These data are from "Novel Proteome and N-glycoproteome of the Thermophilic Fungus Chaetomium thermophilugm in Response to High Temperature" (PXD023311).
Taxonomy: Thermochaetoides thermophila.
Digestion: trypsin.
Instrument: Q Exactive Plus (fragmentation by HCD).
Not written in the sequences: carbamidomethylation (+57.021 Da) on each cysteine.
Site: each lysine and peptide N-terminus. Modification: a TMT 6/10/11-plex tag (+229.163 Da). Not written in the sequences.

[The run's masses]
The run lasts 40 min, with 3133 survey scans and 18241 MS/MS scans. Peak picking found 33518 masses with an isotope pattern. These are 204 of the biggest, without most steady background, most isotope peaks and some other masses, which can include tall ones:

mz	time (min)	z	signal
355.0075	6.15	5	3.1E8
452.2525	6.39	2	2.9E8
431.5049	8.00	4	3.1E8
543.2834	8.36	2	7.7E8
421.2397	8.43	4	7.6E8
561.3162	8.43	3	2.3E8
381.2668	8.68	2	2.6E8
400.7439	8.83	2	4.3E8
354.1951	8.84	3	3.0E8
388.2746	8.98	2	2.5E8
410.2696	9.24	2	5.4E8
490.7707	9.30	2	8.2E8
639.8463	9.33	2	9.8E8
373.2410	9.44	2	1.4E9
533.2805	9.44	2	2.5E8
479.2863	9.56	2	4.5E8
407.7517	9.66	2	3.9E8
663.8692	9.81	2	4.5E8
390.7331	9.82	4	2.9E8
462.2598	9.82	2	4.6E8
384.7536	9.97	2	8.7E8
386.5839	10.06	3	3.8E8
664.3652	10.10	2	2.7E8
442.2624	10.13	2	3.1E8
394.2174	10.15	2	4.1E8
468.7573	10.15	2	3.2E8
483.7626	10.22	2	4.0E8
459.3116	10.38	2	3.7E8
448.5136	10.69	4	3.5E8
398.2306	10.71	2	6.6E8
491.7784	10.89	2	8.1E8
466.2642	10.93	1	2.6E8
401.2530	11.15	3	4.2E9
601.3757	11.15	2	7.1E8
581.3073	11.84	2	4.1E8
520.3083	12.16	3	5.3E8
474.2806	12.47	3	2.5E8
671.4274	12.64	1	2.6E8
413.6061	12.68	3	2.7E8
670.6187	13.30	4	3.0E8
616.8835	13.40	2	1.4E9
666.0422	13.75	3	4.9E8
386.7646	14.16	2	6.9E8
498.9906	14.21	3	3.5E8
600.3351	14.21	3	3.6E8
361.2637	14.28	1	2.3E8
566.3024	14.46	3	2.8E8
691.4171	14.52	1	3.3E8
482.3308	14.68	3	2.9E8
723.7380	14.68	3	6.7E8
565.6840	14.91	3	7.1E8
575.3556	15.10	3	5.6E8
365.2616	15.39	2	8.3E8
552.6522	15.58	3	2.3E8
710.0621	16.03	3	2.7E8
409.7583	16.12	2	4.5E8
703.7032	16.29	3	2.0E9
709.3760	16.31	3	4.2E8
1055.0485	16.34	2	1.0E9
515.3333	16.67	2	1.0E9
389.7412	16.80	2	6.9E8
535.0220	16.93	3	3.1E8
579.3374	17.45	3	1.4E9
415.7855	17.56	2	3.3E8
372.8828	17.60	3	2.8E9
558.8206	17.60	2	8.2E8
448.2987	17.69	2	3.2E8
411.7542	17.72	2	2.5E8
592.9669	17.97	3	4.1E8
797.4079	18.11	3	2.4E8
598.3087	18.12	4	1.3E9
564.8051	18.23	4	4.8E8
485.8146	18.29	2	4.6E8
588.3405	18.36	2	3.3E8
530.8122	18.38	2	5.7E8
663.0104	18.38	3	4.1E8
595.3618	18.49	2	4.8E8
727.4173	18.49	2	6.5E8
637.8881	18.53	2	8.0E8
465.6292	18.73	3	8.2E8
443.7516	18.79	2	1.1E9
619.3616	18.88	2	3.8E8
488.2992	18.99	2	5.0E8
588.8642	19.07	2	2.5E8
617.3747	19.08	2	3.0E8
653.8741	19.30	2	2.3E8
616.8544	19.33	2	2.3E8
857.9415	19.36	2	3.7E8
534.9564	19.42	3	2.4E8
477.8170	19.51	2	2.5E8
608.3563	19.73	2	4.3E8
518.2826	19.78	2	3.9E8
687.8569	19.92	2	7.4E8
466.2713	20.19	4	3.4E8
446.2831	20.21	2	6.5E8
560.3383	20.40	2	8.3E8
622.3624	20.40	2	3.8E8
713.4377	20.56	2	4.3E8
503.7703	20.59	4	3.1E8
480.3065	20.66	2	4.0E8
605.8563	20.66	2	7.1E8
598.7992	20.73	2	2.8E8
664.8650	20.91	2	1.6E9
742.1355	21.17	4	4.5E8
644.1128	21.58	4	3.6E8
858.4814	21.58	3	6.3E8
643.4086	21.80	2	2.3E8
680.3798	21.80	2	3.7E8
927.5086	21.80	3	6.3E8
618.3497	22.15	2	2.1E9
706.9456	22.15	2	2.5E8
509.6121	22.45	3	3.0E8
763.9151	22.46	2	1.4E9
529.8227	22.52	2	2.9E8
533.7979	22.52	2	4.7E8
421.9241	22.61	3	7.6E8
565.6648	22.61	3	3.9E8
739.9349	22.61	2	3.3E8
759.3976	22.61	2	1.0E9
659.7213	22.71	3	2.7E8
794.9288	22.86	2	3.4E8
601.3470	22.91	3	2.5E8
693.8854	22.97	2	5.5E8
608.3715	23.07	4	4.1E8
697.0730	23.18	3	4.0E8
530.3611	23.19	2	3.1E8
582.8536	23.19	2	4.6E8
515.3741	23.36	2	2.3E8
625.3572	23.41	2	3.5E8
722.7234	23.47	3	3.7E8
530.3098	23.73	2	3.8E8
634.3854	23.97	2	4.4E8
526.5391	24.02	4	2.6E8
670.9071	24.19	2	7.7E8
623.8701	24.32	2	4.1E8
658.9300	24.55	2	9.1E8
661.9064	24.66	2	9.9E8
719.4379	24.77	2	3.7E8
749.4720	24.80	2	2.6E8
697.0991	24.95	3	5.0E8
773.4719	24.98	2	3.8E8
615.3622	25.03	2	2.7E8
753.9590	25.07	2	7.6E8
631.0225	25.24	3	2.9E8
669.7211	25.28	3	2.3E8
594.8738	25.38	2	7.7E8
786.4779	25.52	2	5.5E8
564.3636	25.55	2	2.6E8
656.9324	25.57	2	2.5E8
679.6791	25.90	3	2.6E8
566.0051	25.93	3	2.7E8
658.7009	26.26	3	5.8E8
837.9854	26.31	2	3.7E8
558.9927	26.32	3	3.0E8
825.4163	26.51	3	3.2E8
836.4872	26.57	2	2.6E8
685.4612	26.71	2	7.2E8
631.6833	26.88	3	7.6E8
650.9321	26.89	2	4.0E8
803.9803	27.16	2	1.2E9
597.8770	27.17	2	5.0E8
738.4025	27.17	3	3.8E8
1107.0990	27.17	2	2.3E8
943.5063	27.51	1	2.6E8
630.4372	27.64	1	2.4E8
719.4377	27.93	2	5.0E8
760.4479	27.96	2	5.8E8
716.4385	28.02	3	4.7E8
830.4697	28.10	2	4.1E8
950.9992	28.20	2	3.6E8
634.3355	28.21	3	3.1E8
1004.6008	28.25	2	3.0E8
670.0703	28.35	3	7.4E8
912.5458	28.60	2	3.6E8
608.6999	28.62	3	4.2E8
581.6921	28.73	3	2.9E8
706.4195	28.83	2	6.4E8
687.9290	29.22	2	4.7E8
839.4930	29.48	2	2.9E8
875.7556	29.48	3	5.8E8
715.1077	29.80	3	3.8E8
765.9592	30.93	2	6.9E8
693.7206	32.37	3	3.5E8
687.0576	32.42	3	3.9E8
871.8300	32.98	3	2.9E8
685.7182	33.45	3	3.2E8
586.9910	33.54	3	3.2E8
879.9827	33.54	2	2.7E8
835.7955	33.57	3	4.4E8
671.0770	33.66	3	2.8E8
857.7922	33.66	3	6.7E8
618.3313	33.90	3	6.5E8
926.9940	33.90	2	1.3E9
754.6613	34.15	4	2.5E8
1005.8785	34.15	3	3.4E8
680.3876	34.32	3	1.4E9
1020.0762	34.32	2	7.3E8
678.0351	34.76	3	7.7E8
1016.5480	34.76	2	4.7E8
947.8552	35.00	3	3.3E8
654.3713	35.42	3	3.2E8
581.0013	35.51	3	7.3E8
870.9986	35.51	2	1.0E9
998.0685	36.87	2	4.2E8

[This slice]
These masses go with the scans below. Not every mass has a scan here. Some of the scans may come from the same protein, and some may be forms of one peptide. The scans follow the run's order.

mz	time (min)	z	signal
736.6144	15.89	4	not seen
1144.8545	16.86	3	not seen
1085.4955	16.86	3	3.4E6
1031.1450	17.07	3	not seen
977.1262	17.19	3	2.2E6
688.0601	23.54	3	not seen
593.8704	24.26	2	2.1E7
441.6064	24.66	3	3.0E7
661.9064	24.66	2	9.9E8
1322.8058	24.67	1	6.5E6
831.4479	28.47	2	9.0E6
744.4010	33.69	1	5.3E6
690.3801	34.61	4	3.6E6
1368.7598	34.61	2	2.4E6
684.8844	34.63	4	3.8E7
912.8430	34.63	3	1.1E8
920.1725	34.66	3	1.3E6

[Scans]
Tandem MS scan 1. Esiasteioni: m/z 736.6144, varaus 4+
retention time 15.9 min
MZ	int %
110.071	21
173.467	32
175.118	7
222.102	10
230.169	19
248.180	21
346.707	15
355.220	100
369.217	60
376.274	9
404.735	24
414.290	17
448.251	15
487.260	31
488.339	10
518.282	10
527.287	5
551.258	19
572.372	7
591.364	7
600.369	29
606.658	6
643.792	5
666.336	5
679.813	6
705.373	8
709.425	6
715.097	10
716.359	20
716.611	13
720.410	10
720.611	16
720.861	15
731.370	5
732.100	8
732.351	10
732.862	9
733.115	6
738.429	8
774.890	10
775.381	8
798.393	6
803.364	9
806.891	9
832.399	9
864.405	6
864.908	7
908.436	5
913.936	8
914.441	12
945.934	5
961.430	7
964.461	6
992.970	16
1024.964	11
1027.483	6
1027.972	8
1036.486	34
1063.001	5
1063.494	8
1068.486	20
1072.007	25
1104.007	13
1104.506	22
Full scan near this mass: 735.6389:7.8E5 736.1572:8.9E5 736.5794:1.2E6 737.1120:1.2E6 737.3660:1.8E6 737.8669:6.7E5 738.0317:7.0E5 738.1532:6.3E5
Peak identities:
ion	m/z
immonium H	110.071
y1	175.118
whole tag	230.169
b4^2	369.217
b5^2	404.735
b2	414.290
b6^2	448.251
y5-64	487.260
b8-18^2	518.282
b8^2	527.287
y5	551.258
a3	572.372
b3	600.369
b12^3	606.658
b10^2	666.336
parent-64^4	720.611
parent-64^4+i	720.861
parent-17^4	732.351
y14-64^2	774.890
b19^3	798.393
y9-64	803.364
y14^2	806.891
y15-64^2	832.399
y15^2	864.405
y15^2+i	864.908
y16-64^2	913.936
y16-64^2+i	914.441
y16^2	945.934
y11-64	961.430
y18-64^2	992.970
y18^2	1024.964
y19-64^2	1036.486
y19^2	1068.486
y20-64^2	1072.007
y20^2	1104.007
y20^2+i	1104.506
Leading candidate: LAWHASGTYDKETGTGGSN[Deamidated]GATM[Oxidation]R (0.80)

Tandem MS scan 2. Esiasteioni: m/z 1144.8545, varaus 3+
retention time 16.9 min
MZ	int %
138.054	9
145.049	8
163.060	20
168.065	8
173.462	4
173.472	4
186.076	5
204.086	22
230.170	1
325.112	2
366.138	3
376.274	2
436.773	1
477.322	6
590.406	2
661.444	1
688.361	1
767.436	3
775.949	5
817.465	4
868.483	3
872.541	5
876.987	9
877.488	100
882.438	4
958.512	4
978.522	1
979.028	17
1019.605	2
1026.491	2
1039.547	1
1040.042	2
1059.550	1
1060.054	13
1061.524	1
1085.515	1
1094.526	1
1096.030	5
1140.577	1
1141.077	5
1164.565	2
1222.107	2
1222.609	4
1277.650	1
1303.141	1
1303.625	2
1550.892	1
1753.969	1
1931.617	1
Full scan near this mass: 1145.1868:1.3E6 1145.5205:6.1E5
Peak identities:
ion	m/z
ox HexNAc fragment	138.054
ox HexNAc-2H2O	168.065
ox HexNAc-H2O	186.076
ox HexNAc	204.086
whole tag	230.170
ox HexHexNAc	366.138
y1	376.274
y6^2	436.773
y2	477.322
y3	590.406
y4	661.444
Y0^2	775.949
y6	872.541
Y1^2	877.488
Y2^2	979.028
y7	1019.605
Y3^2	1060.054
Y4^2	1141.077
Y5^2	1222.107
Y5^2+i	1222.609
Y0	1550.892
Y1	1753.969
Leading candidate: NSTFPNAITK carrying about 1882 Da of N-glycan of unsettled composition (0.90)

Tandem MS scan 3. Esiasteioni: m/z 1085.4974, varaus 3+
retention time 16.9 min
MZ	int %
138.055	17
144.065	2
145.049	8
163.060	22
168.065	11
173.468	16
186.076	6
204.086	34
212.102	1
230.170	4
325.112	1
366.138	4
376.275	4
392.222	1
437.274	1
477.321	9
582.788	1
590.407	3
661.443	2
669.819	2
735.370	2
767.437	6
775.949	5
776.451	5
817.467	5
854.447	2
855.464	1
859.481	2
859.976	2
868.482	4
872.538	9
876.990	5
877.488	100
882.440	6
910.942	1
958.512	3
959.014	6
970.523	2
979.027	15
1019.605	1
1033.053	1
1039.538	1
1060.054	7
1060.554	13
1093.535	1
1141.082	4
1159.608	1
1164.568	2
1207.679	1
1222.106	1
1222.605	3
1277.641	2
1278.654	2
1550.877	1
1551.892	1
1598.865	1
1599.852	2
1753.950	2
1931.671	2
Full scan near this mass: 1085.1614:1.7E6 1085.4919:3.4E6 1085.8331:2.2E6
Peak identities:
ion	m/z
ox HexNAc fragment	138.055
ox HexNAc fragment	144.065
ox HexNAc-2H2O	168.065
ox HexNAc-H2O	186.076
ox HexNAc	204.086
PN internal	212.102
whole tag	230.170
ox HexHexNAc	366.138
y1	376.275
y2	477.321
y3	590.407
y4	661.443
Y0^2	775.949
Y0^2+i	776.451
y6	872.538
Y1^2	877.488
Y2^2	979.027
y7	1019.605
Y3^2	1060.054
Y3^2+i	1060.554
Y4^2	1141.082
y9	1207.679
Y5^2	1222.106
Y5^2+i	1222.605
Y0	1550.877
Y0+i	1551.892
Leading candidate: N[Glycan:HexNAc2Hex8]STFPNAITK with an M+1 precursor (0.90)

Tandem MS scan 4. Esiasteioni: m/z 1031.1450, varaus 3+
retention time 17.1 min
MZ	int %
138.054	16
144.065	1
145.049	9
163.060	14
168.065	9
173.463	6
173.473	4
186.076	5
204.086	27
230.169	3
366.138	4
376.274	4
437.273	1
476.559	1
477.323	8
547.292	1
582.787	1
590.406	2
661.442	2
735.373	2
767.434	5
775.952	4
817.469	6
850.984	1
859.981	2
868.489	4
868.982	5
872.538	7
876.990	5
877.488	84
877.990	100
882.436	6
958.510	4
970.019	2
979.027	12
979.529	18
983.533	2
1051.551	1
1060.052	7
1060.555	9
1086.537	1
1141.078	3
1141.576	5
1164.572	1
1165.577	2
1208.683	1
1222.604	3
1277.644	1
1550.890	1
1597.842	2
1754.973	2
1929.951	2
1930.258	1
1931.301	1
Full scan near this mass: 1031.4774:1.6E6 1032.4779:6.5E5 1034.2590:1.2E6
Peak identities:
ion	m/z
ox HexNAc fragment	138.054
ox HexNAc fragment	144.065
ox HexNAc-2H2O	168.065
ox HexNAc-H2O	186.076
ox HexNAc	204.086
whole tag	230.169
ox HexHexNAc	366.138
y1	376.274
y2	477.323
y3	590.406
y4	661.442
Y0^2	775.952
y6	872.538
Y1^2	877.488
Y1^2+i	877.990
Y2^2	979.027
Y2^2+i	979.529
Y3^2	1060.052
Y3^2+i	1060.555
Y4^2	1141.078
Y4^2+i	1141.576
Y0	1550.890
Leading candidate: N[Glycan:HexNAc2Hex7]STFPNAITK (0.90)

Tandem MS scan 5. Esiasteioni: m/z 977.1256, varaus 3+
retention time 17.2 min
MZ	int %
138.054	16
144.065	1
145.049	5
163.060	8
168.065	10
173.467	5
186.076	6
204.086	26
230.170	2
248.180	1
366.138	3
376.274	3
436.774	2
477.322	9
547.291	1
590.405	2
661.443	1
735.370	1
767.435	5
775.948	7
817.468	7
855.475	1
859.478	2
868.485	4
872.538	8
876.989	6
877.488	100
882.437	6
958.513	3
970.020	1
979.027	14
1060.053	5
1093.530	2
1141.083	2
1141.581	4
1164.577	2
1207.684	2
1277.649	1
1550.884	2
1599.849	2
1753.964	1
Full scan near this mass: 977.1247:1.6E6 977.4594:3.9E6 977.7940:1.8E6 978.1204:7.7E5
Peak identities:
ion	m/z
ox HexNAc fragment	138.054
ox HexNAc fragment	144.065
ox HexNAc-2H2O	168.065
ox HexNAc-H2O	186.076
ox HexNAc	204.086
whole tag	230.170
ox HexHexNAc	366.138
y1	376.274
y6^2	436.774
y2	477.322
y3	590.405
y4	661.443
Y0^2	775.948
y6	872.538
Y1^2	877.488
Y2^2	979.027
Y3^2	1060.053
Y4^2	1141.083
Y4^2+i	1141.581
y9	1207.684
Y0	1550.884
Y1	1753.964
Leading candidate: N[Glycan:HexNAc2Hex6]STFPNAITK (0.90)

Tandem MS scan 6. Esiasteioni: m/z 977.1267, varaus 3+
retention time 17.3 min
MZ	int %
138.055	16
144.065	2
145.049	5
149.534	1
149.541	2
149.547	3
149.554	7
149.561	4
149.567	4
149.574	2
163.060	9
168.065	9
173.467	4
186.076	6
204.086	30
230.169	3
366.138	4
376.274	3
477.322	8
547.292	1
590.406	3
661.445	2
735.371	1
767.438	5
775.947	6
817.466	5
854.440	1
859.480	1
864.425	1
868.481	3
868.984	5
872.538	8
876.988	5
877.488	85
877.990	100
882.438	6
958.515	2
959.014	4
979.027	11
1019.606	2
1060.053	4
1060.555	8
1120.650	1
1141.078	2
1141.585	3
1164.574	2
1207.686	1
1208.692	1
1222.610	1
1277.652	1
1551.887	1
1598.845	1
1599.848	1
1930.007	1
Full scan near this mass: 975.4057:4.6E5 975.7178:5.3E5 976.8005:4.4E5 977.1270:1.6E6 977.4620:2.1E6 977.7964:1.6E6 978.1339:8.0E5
Peak identities:
ion	m/z
ox HexNAc fragment	138.055
ox HexNAc fragment	144.065
ox HexNAc-2H2O	168.065
ox HexNAc-H2O	186.076
ox HexNAc	204.086
whole tag	230.169
ox HexHexNAc	366.138
y1	376.274
y2	477.322
y3	590.406
y4	661.445
Y0^2	775.947
y6	872.538
Y1^2	877.488
Y1^2+i	877.990
Y2^2	979.027
y7	1019.606
Y3^2	1060.053
Y3^2+i	1060.555
y8	1120.650
Y4^2	1141.078
Y4^2+i	1141.585
y9	1207.686
y9+i	1208.692
Leading candidate: N[Glycan:HexNAc2Hex6]STFPNAITK (0.90)

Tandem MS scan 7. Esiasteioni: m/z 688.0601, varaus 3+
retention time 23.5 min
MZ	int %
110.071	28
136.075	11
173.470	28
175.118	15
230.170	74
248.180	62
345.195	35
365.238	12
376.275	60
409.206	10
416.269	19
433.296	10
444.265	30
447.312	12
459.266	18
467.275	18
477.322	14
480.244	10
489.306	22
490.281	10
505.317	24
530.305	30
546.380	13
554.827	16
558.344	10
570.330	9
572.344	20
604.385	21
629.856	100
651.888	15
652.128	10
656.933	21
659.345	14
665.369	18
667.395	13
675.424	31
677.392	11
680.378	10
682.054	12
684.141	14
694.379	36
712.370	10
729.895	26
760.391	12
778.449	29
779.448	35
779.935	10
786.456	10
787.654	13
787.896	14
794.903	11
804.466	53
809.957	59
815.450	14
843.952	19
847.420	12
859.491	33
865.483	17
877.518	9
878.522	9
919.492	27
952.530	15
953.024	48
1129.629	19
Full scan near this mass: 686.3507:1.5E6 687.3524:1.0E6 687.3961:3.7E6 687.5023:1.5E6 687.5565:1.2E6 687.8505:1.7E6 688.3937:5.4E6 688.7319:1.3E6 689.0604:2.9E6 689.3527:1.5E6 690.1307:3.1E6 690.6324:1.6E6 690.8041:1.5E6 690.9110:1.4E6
Peak identities: no ion series assigned
Leading candidate: none found

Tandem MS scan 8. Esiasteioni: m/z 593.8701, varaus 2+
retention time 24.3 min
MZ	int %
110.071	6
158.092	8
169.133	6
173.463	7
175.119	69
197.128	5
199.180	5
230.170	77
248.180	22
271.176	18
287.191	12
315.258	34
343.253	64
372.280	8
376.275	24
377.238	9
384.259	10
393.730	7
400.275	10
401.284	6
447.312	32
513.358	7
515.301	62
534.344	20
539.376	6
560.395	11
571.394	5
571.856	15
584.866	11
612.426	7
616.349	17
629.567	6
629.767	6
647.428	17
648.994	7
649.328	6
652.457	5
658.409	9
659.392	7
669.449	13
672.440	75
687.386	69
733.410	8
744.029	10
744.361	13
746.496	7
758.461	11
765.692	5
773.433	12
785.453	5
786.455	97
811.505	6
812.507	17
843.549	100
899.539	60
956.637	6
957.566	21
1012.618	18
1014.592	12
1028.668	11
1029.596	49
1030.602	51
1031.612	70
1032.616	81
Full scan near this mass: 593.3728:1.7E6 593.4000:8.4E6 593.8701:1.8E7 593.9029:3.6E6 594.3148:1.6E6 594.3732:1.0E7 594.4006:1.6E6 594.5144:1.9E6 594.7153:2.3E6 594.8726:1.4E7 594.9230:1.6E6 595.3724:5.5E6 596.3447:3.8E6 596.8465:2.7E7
Peak identities:
ion	m/z
y1-17	158.092
y1	175.119
whole tag	230.170
y2-17	271.176
b1	287.191
a2	372.280
y3-17	384.259
b2	400.275
y3	401.284
b3	515.301
y5	571.394
parent-18^2	584.866
b4	616.349
a5	659.392
y6	672.440
b5	687.386
a6	758.461
b6	786.455
b7	899.539
b8	1012.618
Leading candidate: GIDTAVLLR (0.99)

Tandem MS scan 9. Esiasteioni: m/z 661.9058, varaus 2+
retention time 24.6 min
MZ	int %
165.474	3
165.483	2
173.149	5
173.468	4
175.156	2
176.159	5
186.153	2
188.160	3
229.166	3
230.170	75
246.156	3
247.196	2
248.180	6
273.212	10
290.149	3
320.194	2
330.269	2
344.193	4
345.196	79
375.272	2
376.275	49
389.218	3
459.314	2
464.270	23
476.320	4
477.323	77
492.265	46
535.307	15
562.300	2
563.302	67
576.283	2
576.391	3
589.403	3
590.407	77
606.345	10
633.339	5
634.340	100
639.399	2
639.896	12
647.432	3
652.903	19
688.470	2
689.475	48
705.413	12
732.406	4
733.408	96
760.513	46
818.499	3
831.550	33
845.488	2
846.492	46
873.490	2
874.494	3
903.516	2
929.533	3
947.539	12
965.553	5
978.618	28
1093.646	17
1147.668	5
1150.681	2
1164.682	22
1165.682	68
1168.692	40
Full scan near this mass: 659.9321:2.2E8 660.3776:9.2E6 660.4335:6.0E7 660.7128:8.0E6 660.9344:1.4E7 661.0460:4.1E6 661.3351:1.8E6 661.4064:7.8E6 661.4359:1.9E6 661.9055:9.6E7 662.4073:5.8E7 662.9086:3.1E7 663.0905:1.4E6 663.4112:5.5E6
Peak identities:
ion	m/z
whole tag	230.170
FAA internal	290.149
b1	345.196
y1	376.275
FAAV internal	389.218
y2-18	459.314
a2	464.270
y2	477.323
b2	492.265
a3	535.307
b3	563.302
y3	590.407
a4	606.345
b4	634.340
parent-18^2	652.903
y4	689.475
a5	705.413
b5	733.408
y5	760.513
a6	818.499
y6	831.550
b6	846.492
b7-18	929.533
b7	947.539
y7	978.618
Leading candidate: DFAAVITK (0.99)

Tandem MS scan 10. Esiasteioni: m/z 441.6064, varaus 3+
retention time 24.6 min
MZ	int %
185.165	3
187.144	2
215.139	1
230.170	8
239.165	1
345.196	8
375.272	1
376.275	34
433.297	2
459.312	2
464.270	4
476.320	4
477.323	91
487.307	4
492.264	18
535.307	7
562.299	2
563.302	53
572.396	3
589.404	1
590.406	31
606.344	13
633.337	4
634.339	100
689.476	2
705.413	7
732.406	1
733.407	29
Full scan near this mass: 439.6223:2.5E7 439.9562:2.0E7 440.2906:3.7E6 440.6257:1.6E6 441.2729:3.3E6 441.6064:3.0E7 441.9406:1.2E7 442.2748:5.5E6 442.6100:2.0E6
The same neutral mass as scan 9, at another charge and at about the same time. The peaks in common include scan 9's b2, b3, b4, b5, y1, y2, y3 and y4.
Peak identities:
ion	m/z
IT-28 internal	187.144
IT internal	215.139
whole tag	230.170
y2^2	239.165
b1	345.196
y1	376.275
y2-18	459.312
a2	464.270
y2	477.323
b2	492.264
a3	535.307
b3	563.302
y3-18	572.396
y3	590.406
a4	606.344
b4	634.339
y4	689.476
a5	705.413
b5	733.407
Leading candidate: DFAAVITK (0.99)

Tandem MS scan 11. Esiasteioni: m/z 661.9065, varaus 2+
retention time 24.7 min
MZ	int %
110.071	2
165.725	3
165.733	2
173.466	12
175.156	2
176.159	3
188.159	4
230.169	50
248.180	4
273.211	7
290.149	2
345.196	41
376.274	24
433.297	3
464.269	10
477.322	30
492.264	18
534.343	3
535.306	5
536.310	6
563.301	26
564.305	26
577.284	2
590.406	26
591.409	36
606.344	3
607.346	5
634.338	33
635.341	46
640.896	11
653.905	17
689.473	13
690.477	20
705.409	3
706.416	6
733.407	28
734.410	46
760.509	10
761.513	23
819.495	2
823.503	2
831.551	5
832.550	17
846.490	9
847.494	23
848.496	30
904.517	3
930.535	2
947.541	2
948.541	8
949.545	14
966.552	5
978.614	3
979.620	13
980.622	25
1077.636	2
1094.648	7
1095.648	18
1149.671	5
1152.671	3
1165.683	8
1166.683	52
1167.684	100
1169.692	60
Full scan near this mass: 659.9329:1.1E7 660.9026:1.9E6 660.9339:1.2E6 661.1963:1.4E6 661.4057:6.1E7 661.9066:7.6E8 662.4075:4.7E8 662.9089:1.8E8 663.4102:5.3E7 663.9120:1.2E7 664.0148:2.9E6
The same neutral mass as scan 10, in a different charge state and at about the same time. The peaks in common include scan 10's b2, b3, b4, b5, y1, y2, y3 and y4.
Peak identities:
ion	m/z
whole tag	230.169
FAA internal	290.149
b1	345.196
y1	376.274
a2	464.269
y2	477.322
b2	492.264
a3	535.306
b3	563.301
y3	590.406
a4	606.344
b4	634.338
y4	689.473
a5	705.409
b5	733.407
y5	760.509
y6	831.551
b6	846.490
b7	947.541
y7	978.614
Leading candidate: DFAAVITK (0.99)

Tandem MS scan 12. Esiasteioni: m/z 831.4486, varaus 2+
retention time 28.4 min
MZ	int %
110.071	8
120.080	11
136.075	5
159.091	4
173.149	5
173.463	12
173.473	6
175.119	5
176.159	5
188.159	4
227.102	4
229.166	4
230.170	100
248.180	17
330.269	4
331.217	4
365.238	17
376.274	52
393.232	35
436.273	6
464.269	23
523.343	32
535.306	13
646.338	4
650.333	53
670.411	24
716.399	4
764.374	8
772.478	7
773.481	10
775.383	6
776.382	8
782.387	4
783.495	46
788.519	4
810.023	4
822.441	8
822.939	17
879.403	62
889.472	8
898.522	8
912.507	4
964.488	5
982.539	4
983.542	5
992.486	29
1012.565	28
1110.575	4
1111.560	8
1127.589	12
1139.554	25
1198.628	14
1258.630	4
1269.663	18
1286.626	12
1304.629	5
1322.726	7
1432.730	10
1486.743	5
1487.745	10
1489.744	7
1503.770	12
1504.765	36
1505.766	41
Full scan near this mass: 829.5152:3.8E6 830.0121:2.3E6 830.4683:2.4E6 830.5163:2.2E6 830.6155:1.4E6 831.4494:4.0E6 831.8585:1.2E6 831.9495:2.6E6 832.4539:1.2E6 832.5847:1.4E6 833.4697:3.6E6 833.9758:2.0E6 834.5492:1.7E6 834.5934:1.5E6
Peak identities:
ion	m/z
immonium F	120.080
immonium Y	136.075
whole tag	230.170
a1	365.238
y1	376.274
b1	393.232
a2	436.273
b2	464.269
y2	523.343
b3	535.306
b4	650.333
y3	670.411
b5	764.374
y4	783.495
parent-18^2	822.441
parent-17^2	822.939
b6	879.403
y5	898.522
a7	964.488
b7	992.486
y6	1012.565
a8	1111.560
y7	1127.589
b8	1139.554
y8	1198.628
a9	1258.630
y9	1269.663
b9	1286.626
Leading candidate: YAADNDLFFK (0.99)

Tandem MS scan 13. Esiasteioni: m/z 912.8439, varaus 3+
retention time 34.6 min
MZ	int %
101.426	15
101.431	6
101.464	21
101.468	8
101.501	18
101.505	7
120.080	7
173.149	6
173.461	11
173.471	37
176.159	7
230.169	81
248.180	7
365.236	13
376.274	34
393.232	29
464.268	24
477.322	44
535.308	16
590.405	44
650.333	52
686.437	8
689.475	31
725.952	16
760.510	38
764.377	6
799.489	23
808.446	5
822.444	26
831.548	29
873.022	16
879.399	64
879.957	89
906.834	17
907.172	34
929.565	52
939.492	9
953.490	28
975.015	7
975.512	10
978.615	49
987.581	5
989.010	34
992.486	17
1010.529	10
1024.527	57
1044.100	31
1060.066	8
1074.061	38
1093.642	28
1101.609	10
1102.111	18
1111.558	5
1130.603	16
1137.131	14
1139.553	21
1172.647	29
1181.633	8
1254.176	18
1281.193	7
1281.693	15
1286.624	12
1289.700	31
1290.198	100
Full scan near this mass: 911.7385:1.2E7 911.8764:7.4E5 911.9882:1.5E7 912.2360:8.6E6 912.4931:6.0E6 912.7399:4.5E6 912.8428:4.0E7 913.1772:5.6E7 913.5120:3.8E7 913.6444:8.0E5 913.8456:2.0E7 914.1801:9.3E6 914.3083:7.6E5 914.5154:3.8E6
Against scan 12, this peptide measures about 1074.63 Da heavier. Recurring here: scan 12's b3, b4, b5, b6, b7, b8, b9 and y1.
Peak identities:
ion	m/z
immonium F	120.080
whole tag	230.169
a1	365.236
y1	376.274
b1	393.232
b2	464.268
y2	477.322
b3	535.308
y3	590.405
b4	650.333
y4	689.475
y9^2	725.952
y5	760.510
b5	764.377
y10^2	799.489
b10^2	822.444
y6	831.548
y11^2	873.022
b6	879.399
b11^2	879.957
parent-18^3	906.834
parent-17^3	907.172
y12^2	929.565
b12^2	953.490
y7	978.615
b13^2	989.010
b7	992.486
b14^2	1024.527
y14^2	1044.100
b15^2	1074.061
y8	1093.642
y15^2	1101.609
y15^2+i	1102.111
a8	1111.558
b16^2	1130.603
y16^2	1137.131
b8	1139.553
y17^2	1172.647
b9	1286.624
Leading candidate: YAADNDLFFKDFAAVITK (0.99)

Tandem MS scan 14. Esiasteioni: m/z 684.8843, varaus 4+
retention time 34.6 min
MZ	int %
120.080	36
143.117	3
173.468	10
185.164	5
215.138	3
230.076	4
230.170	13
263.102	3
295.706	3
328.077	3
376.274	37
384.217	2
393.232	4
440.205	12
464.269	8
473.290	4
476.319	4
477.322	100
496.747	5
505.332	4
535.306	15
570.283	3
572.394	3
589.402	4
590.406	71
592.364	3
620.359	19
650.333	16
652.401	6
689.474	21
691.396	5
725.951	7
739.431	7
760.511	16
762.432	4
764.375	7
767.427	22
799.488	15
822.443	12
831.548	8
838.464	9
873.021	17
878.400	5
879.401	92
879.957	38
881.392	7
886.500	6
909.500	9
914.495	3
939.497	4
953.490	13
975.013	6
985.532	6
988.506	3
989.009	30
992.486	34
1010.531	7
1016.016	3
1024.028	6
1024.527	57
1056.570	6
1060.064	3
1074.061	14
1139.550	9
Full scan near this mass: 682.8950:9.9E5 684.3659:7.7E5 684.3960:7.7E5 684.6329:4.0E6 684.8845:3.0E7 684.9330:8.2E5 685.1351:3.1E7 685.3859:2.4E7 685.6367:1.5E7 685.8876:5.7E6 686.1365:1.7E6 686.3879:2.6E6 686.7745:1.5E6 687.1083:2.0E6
The same neutral mass as scan 13, at another charge and at about the same time. Recurring here: scan 13's y2, y3, y4, y5, y6, y9^2, y10^2 and y11^2.
Peak identities:
ion	m/z
immonium F	120.080
IT internal	215.138
DN internal	230.076
whole tag	230.170
DF internal	263.102
y3^2	295.706
y1	376.274
b1	393.232
b2	464.269
KD internal	473.290
y2	477.322
FK internal	505.332
b3	535.306
y3-18	572.394
y3	590.406
FKD internal	620.359
b4	650.333
FFK internal	652.401
y4	689.474
KDFA internal	691.396
y9^2	725.951
y5	760.511
b5	764.375
FFKD internal	767.427
y10^2	799.488
b10^2	822.443
y6	831.548
y11^2	873.021
b6	879.401
b11^2	879.957
b12^2	953.490
b13^2	989.009
b7	992.486
b14-17^2	1016.016
b14^2	1024.527
b15^2	1074.061
b8	1139.550
Leading candidate: YAADNDLFFKDFAAVITK (0.99)

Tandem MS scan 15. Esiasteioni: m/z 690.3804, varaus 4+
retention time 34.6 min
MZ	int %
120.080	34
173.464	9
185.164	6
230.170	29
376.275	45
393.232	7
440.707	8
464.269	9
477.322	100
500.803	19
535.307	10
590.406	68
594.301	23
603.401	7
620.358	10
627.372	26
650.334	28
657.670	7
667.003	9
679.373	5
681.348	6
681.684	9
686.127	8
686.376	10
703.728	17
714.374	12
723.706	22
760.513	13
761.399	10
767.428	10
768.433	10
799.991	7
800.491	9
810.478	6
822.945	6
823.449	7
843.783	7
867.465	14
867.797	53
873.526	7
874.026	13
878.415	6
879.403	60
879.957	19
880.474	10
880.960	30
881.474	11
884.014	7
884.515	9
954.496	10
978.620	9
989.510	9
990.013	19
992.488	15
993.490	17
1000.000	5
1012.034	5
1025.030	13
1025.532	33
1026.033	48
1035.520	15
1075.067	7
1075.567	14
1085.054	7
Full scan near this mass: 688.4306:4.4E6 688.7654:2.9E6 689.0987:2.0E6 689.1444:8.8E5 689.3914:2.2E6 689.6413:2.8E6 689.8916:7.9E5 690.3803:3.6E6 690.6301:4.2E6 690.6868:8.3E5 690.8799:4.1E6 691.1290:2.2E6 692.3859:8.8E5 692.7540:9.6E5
Compared with scan 13, this peptide measures about 21.98 Da heavier. Recurring here: scan 13's b4, b6, b7, y1, y2, y3, y5 and y7. Shifted by that mass, divided by the ion's charge: scan 13's b13^2 to 1000.000, b14^2 to 1035.520, b15^2 to 1085.054, y10^2 to 810.478, y11^2 to 884.014.
Peak identities:
ion	m/z
immonium F	120.080
whole tag	230.170
y1	376.275
b1	393.232
b2	464.269
y2	477.322
b3	535.307
y3	590.406
y12^3	627.372
b4	650.334
parent-17^4	686.127
parent-17^4+i	686.376
y14^3	703.728
y5	760.513
y10^2	810.478
b6	879.403
y11^2	884.014
y11^2+i	884.515
y7	978.620
b7	992.488
b7+i	993.490
b13^2	1000.000
b14^2	1035.520
b15^2	1085.054
Leading candidate: YAADNDLFFKDFAAVITK with a sodium ion in place of a proton (+21.982 Da) (unlocalised) (0.90)

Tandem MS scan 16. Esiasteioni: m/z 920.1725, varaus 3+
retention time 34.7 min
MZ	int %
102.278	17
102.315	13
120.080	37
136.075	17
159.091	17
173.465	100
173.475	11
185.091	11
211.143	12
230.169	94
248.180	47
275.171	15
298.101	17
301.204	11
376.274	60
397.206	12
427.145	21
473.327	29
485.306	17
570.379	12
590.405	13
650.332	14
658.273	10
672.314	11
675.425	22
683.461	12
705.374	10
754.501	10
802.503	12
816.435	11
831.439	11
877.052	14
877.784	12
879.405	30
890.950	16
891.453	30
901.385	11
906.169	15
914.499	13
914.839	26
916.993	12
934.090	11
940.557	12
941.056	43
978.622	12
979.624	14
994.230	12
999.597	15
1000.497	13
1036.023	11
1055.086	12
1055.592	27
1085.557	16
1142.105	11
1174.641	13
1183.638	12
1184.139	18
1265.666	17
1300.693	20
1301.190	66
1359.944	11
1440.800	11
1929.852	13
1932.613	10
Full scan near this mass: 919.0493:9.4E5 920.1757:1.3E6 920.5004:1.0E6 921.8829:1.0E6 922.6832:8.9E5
Peak identities:
ion	m/z
immonium F	120.080
immonium Y	136.075
whole tag	230.169
y1	376.274
y3	590.405
b4	650.332
b6	879.405
b11^2	890.950
b11^2+i	891.453
parent-17^3	914.499
parent-17^3+i	914.839
y12^2	940.557
y7	978.622
y7+i	979.624
y14^2	1055.086
y14^2+i	1055.592
y17-18^2	1174.641
y17^2	1183.638
y17^2+i	1184.139
Leading candidate: YAADNDLFFKDFAAVITK with a sodium ion in place of a proton (+21.982 Da) (unlocalised) (0.40)

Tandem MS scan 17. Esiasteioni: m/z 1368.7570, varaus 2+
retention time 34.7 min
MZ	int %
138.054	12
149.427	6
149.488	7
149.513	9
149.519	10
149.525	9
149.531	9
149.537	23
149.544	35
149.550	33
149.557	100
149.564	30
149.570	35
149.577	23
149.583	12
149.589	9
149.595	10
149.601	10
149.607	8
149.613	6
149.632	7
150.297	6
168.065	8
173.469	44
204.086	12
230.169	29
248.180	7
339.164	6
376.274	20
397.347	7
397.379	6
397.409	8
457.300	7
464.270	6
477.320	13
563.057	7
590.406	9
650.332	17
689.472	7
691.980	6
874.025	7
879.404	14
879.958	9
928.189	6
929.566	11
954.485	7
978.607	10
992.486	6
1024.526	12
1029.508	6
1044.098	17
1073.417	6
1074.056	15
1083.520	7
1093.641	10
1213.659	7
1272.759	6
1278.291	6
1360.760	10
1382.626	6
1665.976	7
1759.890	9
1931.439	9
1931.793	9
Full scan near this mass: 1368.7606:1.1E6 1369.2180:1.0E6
The same neutral mass as scan 14, in a different charge state and at about the same time. The peaks in common include that scan's b7, b11^2, b14^2, b15^2, y1, y2, y3 and y4.
Peak identities:
ion	m/z
whole tag	230.169
y1	376.274
b2	464.270
y2	477.320
y3	590.406
b4	650.332
y4	689.472
b6	879.404
b11^2	879.958
y12^2	929.566
y7	978.607
b7	992.486
b14^2	1024.526
y14^2	1044.098
b15^2	1074.056
y8	1093.641
Leading candidate: YAADNDLFFKDFAAVITK (0.99)

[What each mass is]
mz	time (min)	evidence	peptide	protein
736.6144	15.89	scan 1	LAWHASGTYDKETGTGGSN[Deamidated]GATM[Oxidation]R (uncertain)	Peroxidase (G0SBM7), if the peptide is right
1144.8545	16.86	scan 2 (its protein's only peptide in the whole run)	NSTFPNAITK plus an N-glycan near 1882 Da; its composition is open	Secreted protein (G0SB73) (rests on one peptide)
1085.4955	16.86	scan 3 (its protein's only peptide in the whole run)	N[Glycan:HexNAc2Hex8]STFPNAITK with an M+1 precursor	Secreted protein (G0SB73) (rests on one peptide)
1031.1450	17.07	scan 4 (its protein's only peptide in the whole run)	N[Glycan:HexNAc2Hex7]STFPNAITK	Secreted protein (G0SB73) (rests on one peptide)
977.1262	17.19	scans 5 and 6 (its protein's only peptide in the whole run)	N[Glycan:HexNAc2Hex6]STFPNAITK	Secreted protein (G0SB73) (rests on one peptide)
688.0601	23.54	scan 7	unlabelled	-
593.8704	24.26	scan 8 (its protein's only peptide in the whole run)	GIDTAVLLR	Putative ribosomal protein (G0SHG0) (rests on one peptide)
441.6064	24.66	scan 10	DFAAVITK	Peroxidase (G0SBM7)
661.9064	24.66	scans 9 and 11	DFAAVITK	Peroxidase (G0SBM7)
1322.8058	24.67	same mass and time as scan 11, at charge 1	DFAAVITK	Peroxidase (G0SBM7)
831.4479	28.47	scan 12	YAADNDLFFK	Peroxidase (G0SBM7)
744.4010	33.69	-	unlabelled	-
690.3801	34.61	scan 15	YAADNDLFFKDFAAVITK, carrying a sodium ion in place of a proton (+21.982 Da) at an undetermined site	Peroxidase (G0SBM7)
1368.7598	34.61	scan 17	YAADNDLFFKDFAAVITK	Peroxidase (G0SBM7)
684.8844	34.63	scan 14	YAADNDLFFKDFAAVITK	Peroxidase (G0SBM7)
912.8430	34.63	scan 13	YAADNDLFFKDFAAVITK	Peroxidase (G0SBM7)
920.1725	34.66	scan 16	YAADNDLFFKDFAAVITK with a sodium ion in place of a proton (+21.982 Da) (unlocalised) (only a guess)	Peroxidase (G0SBM7), if the peptide is right

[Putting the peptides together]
- Scans 9, 10, 11, 12, 13, 14, 15 and 17: 3 peptides of Peroxidase (CTHT_0054130, G0SBM7, Chaetomium thermophilum). These scans cover residues 316-333 of its 355 residues. Scans 1 and 16 may belong here too.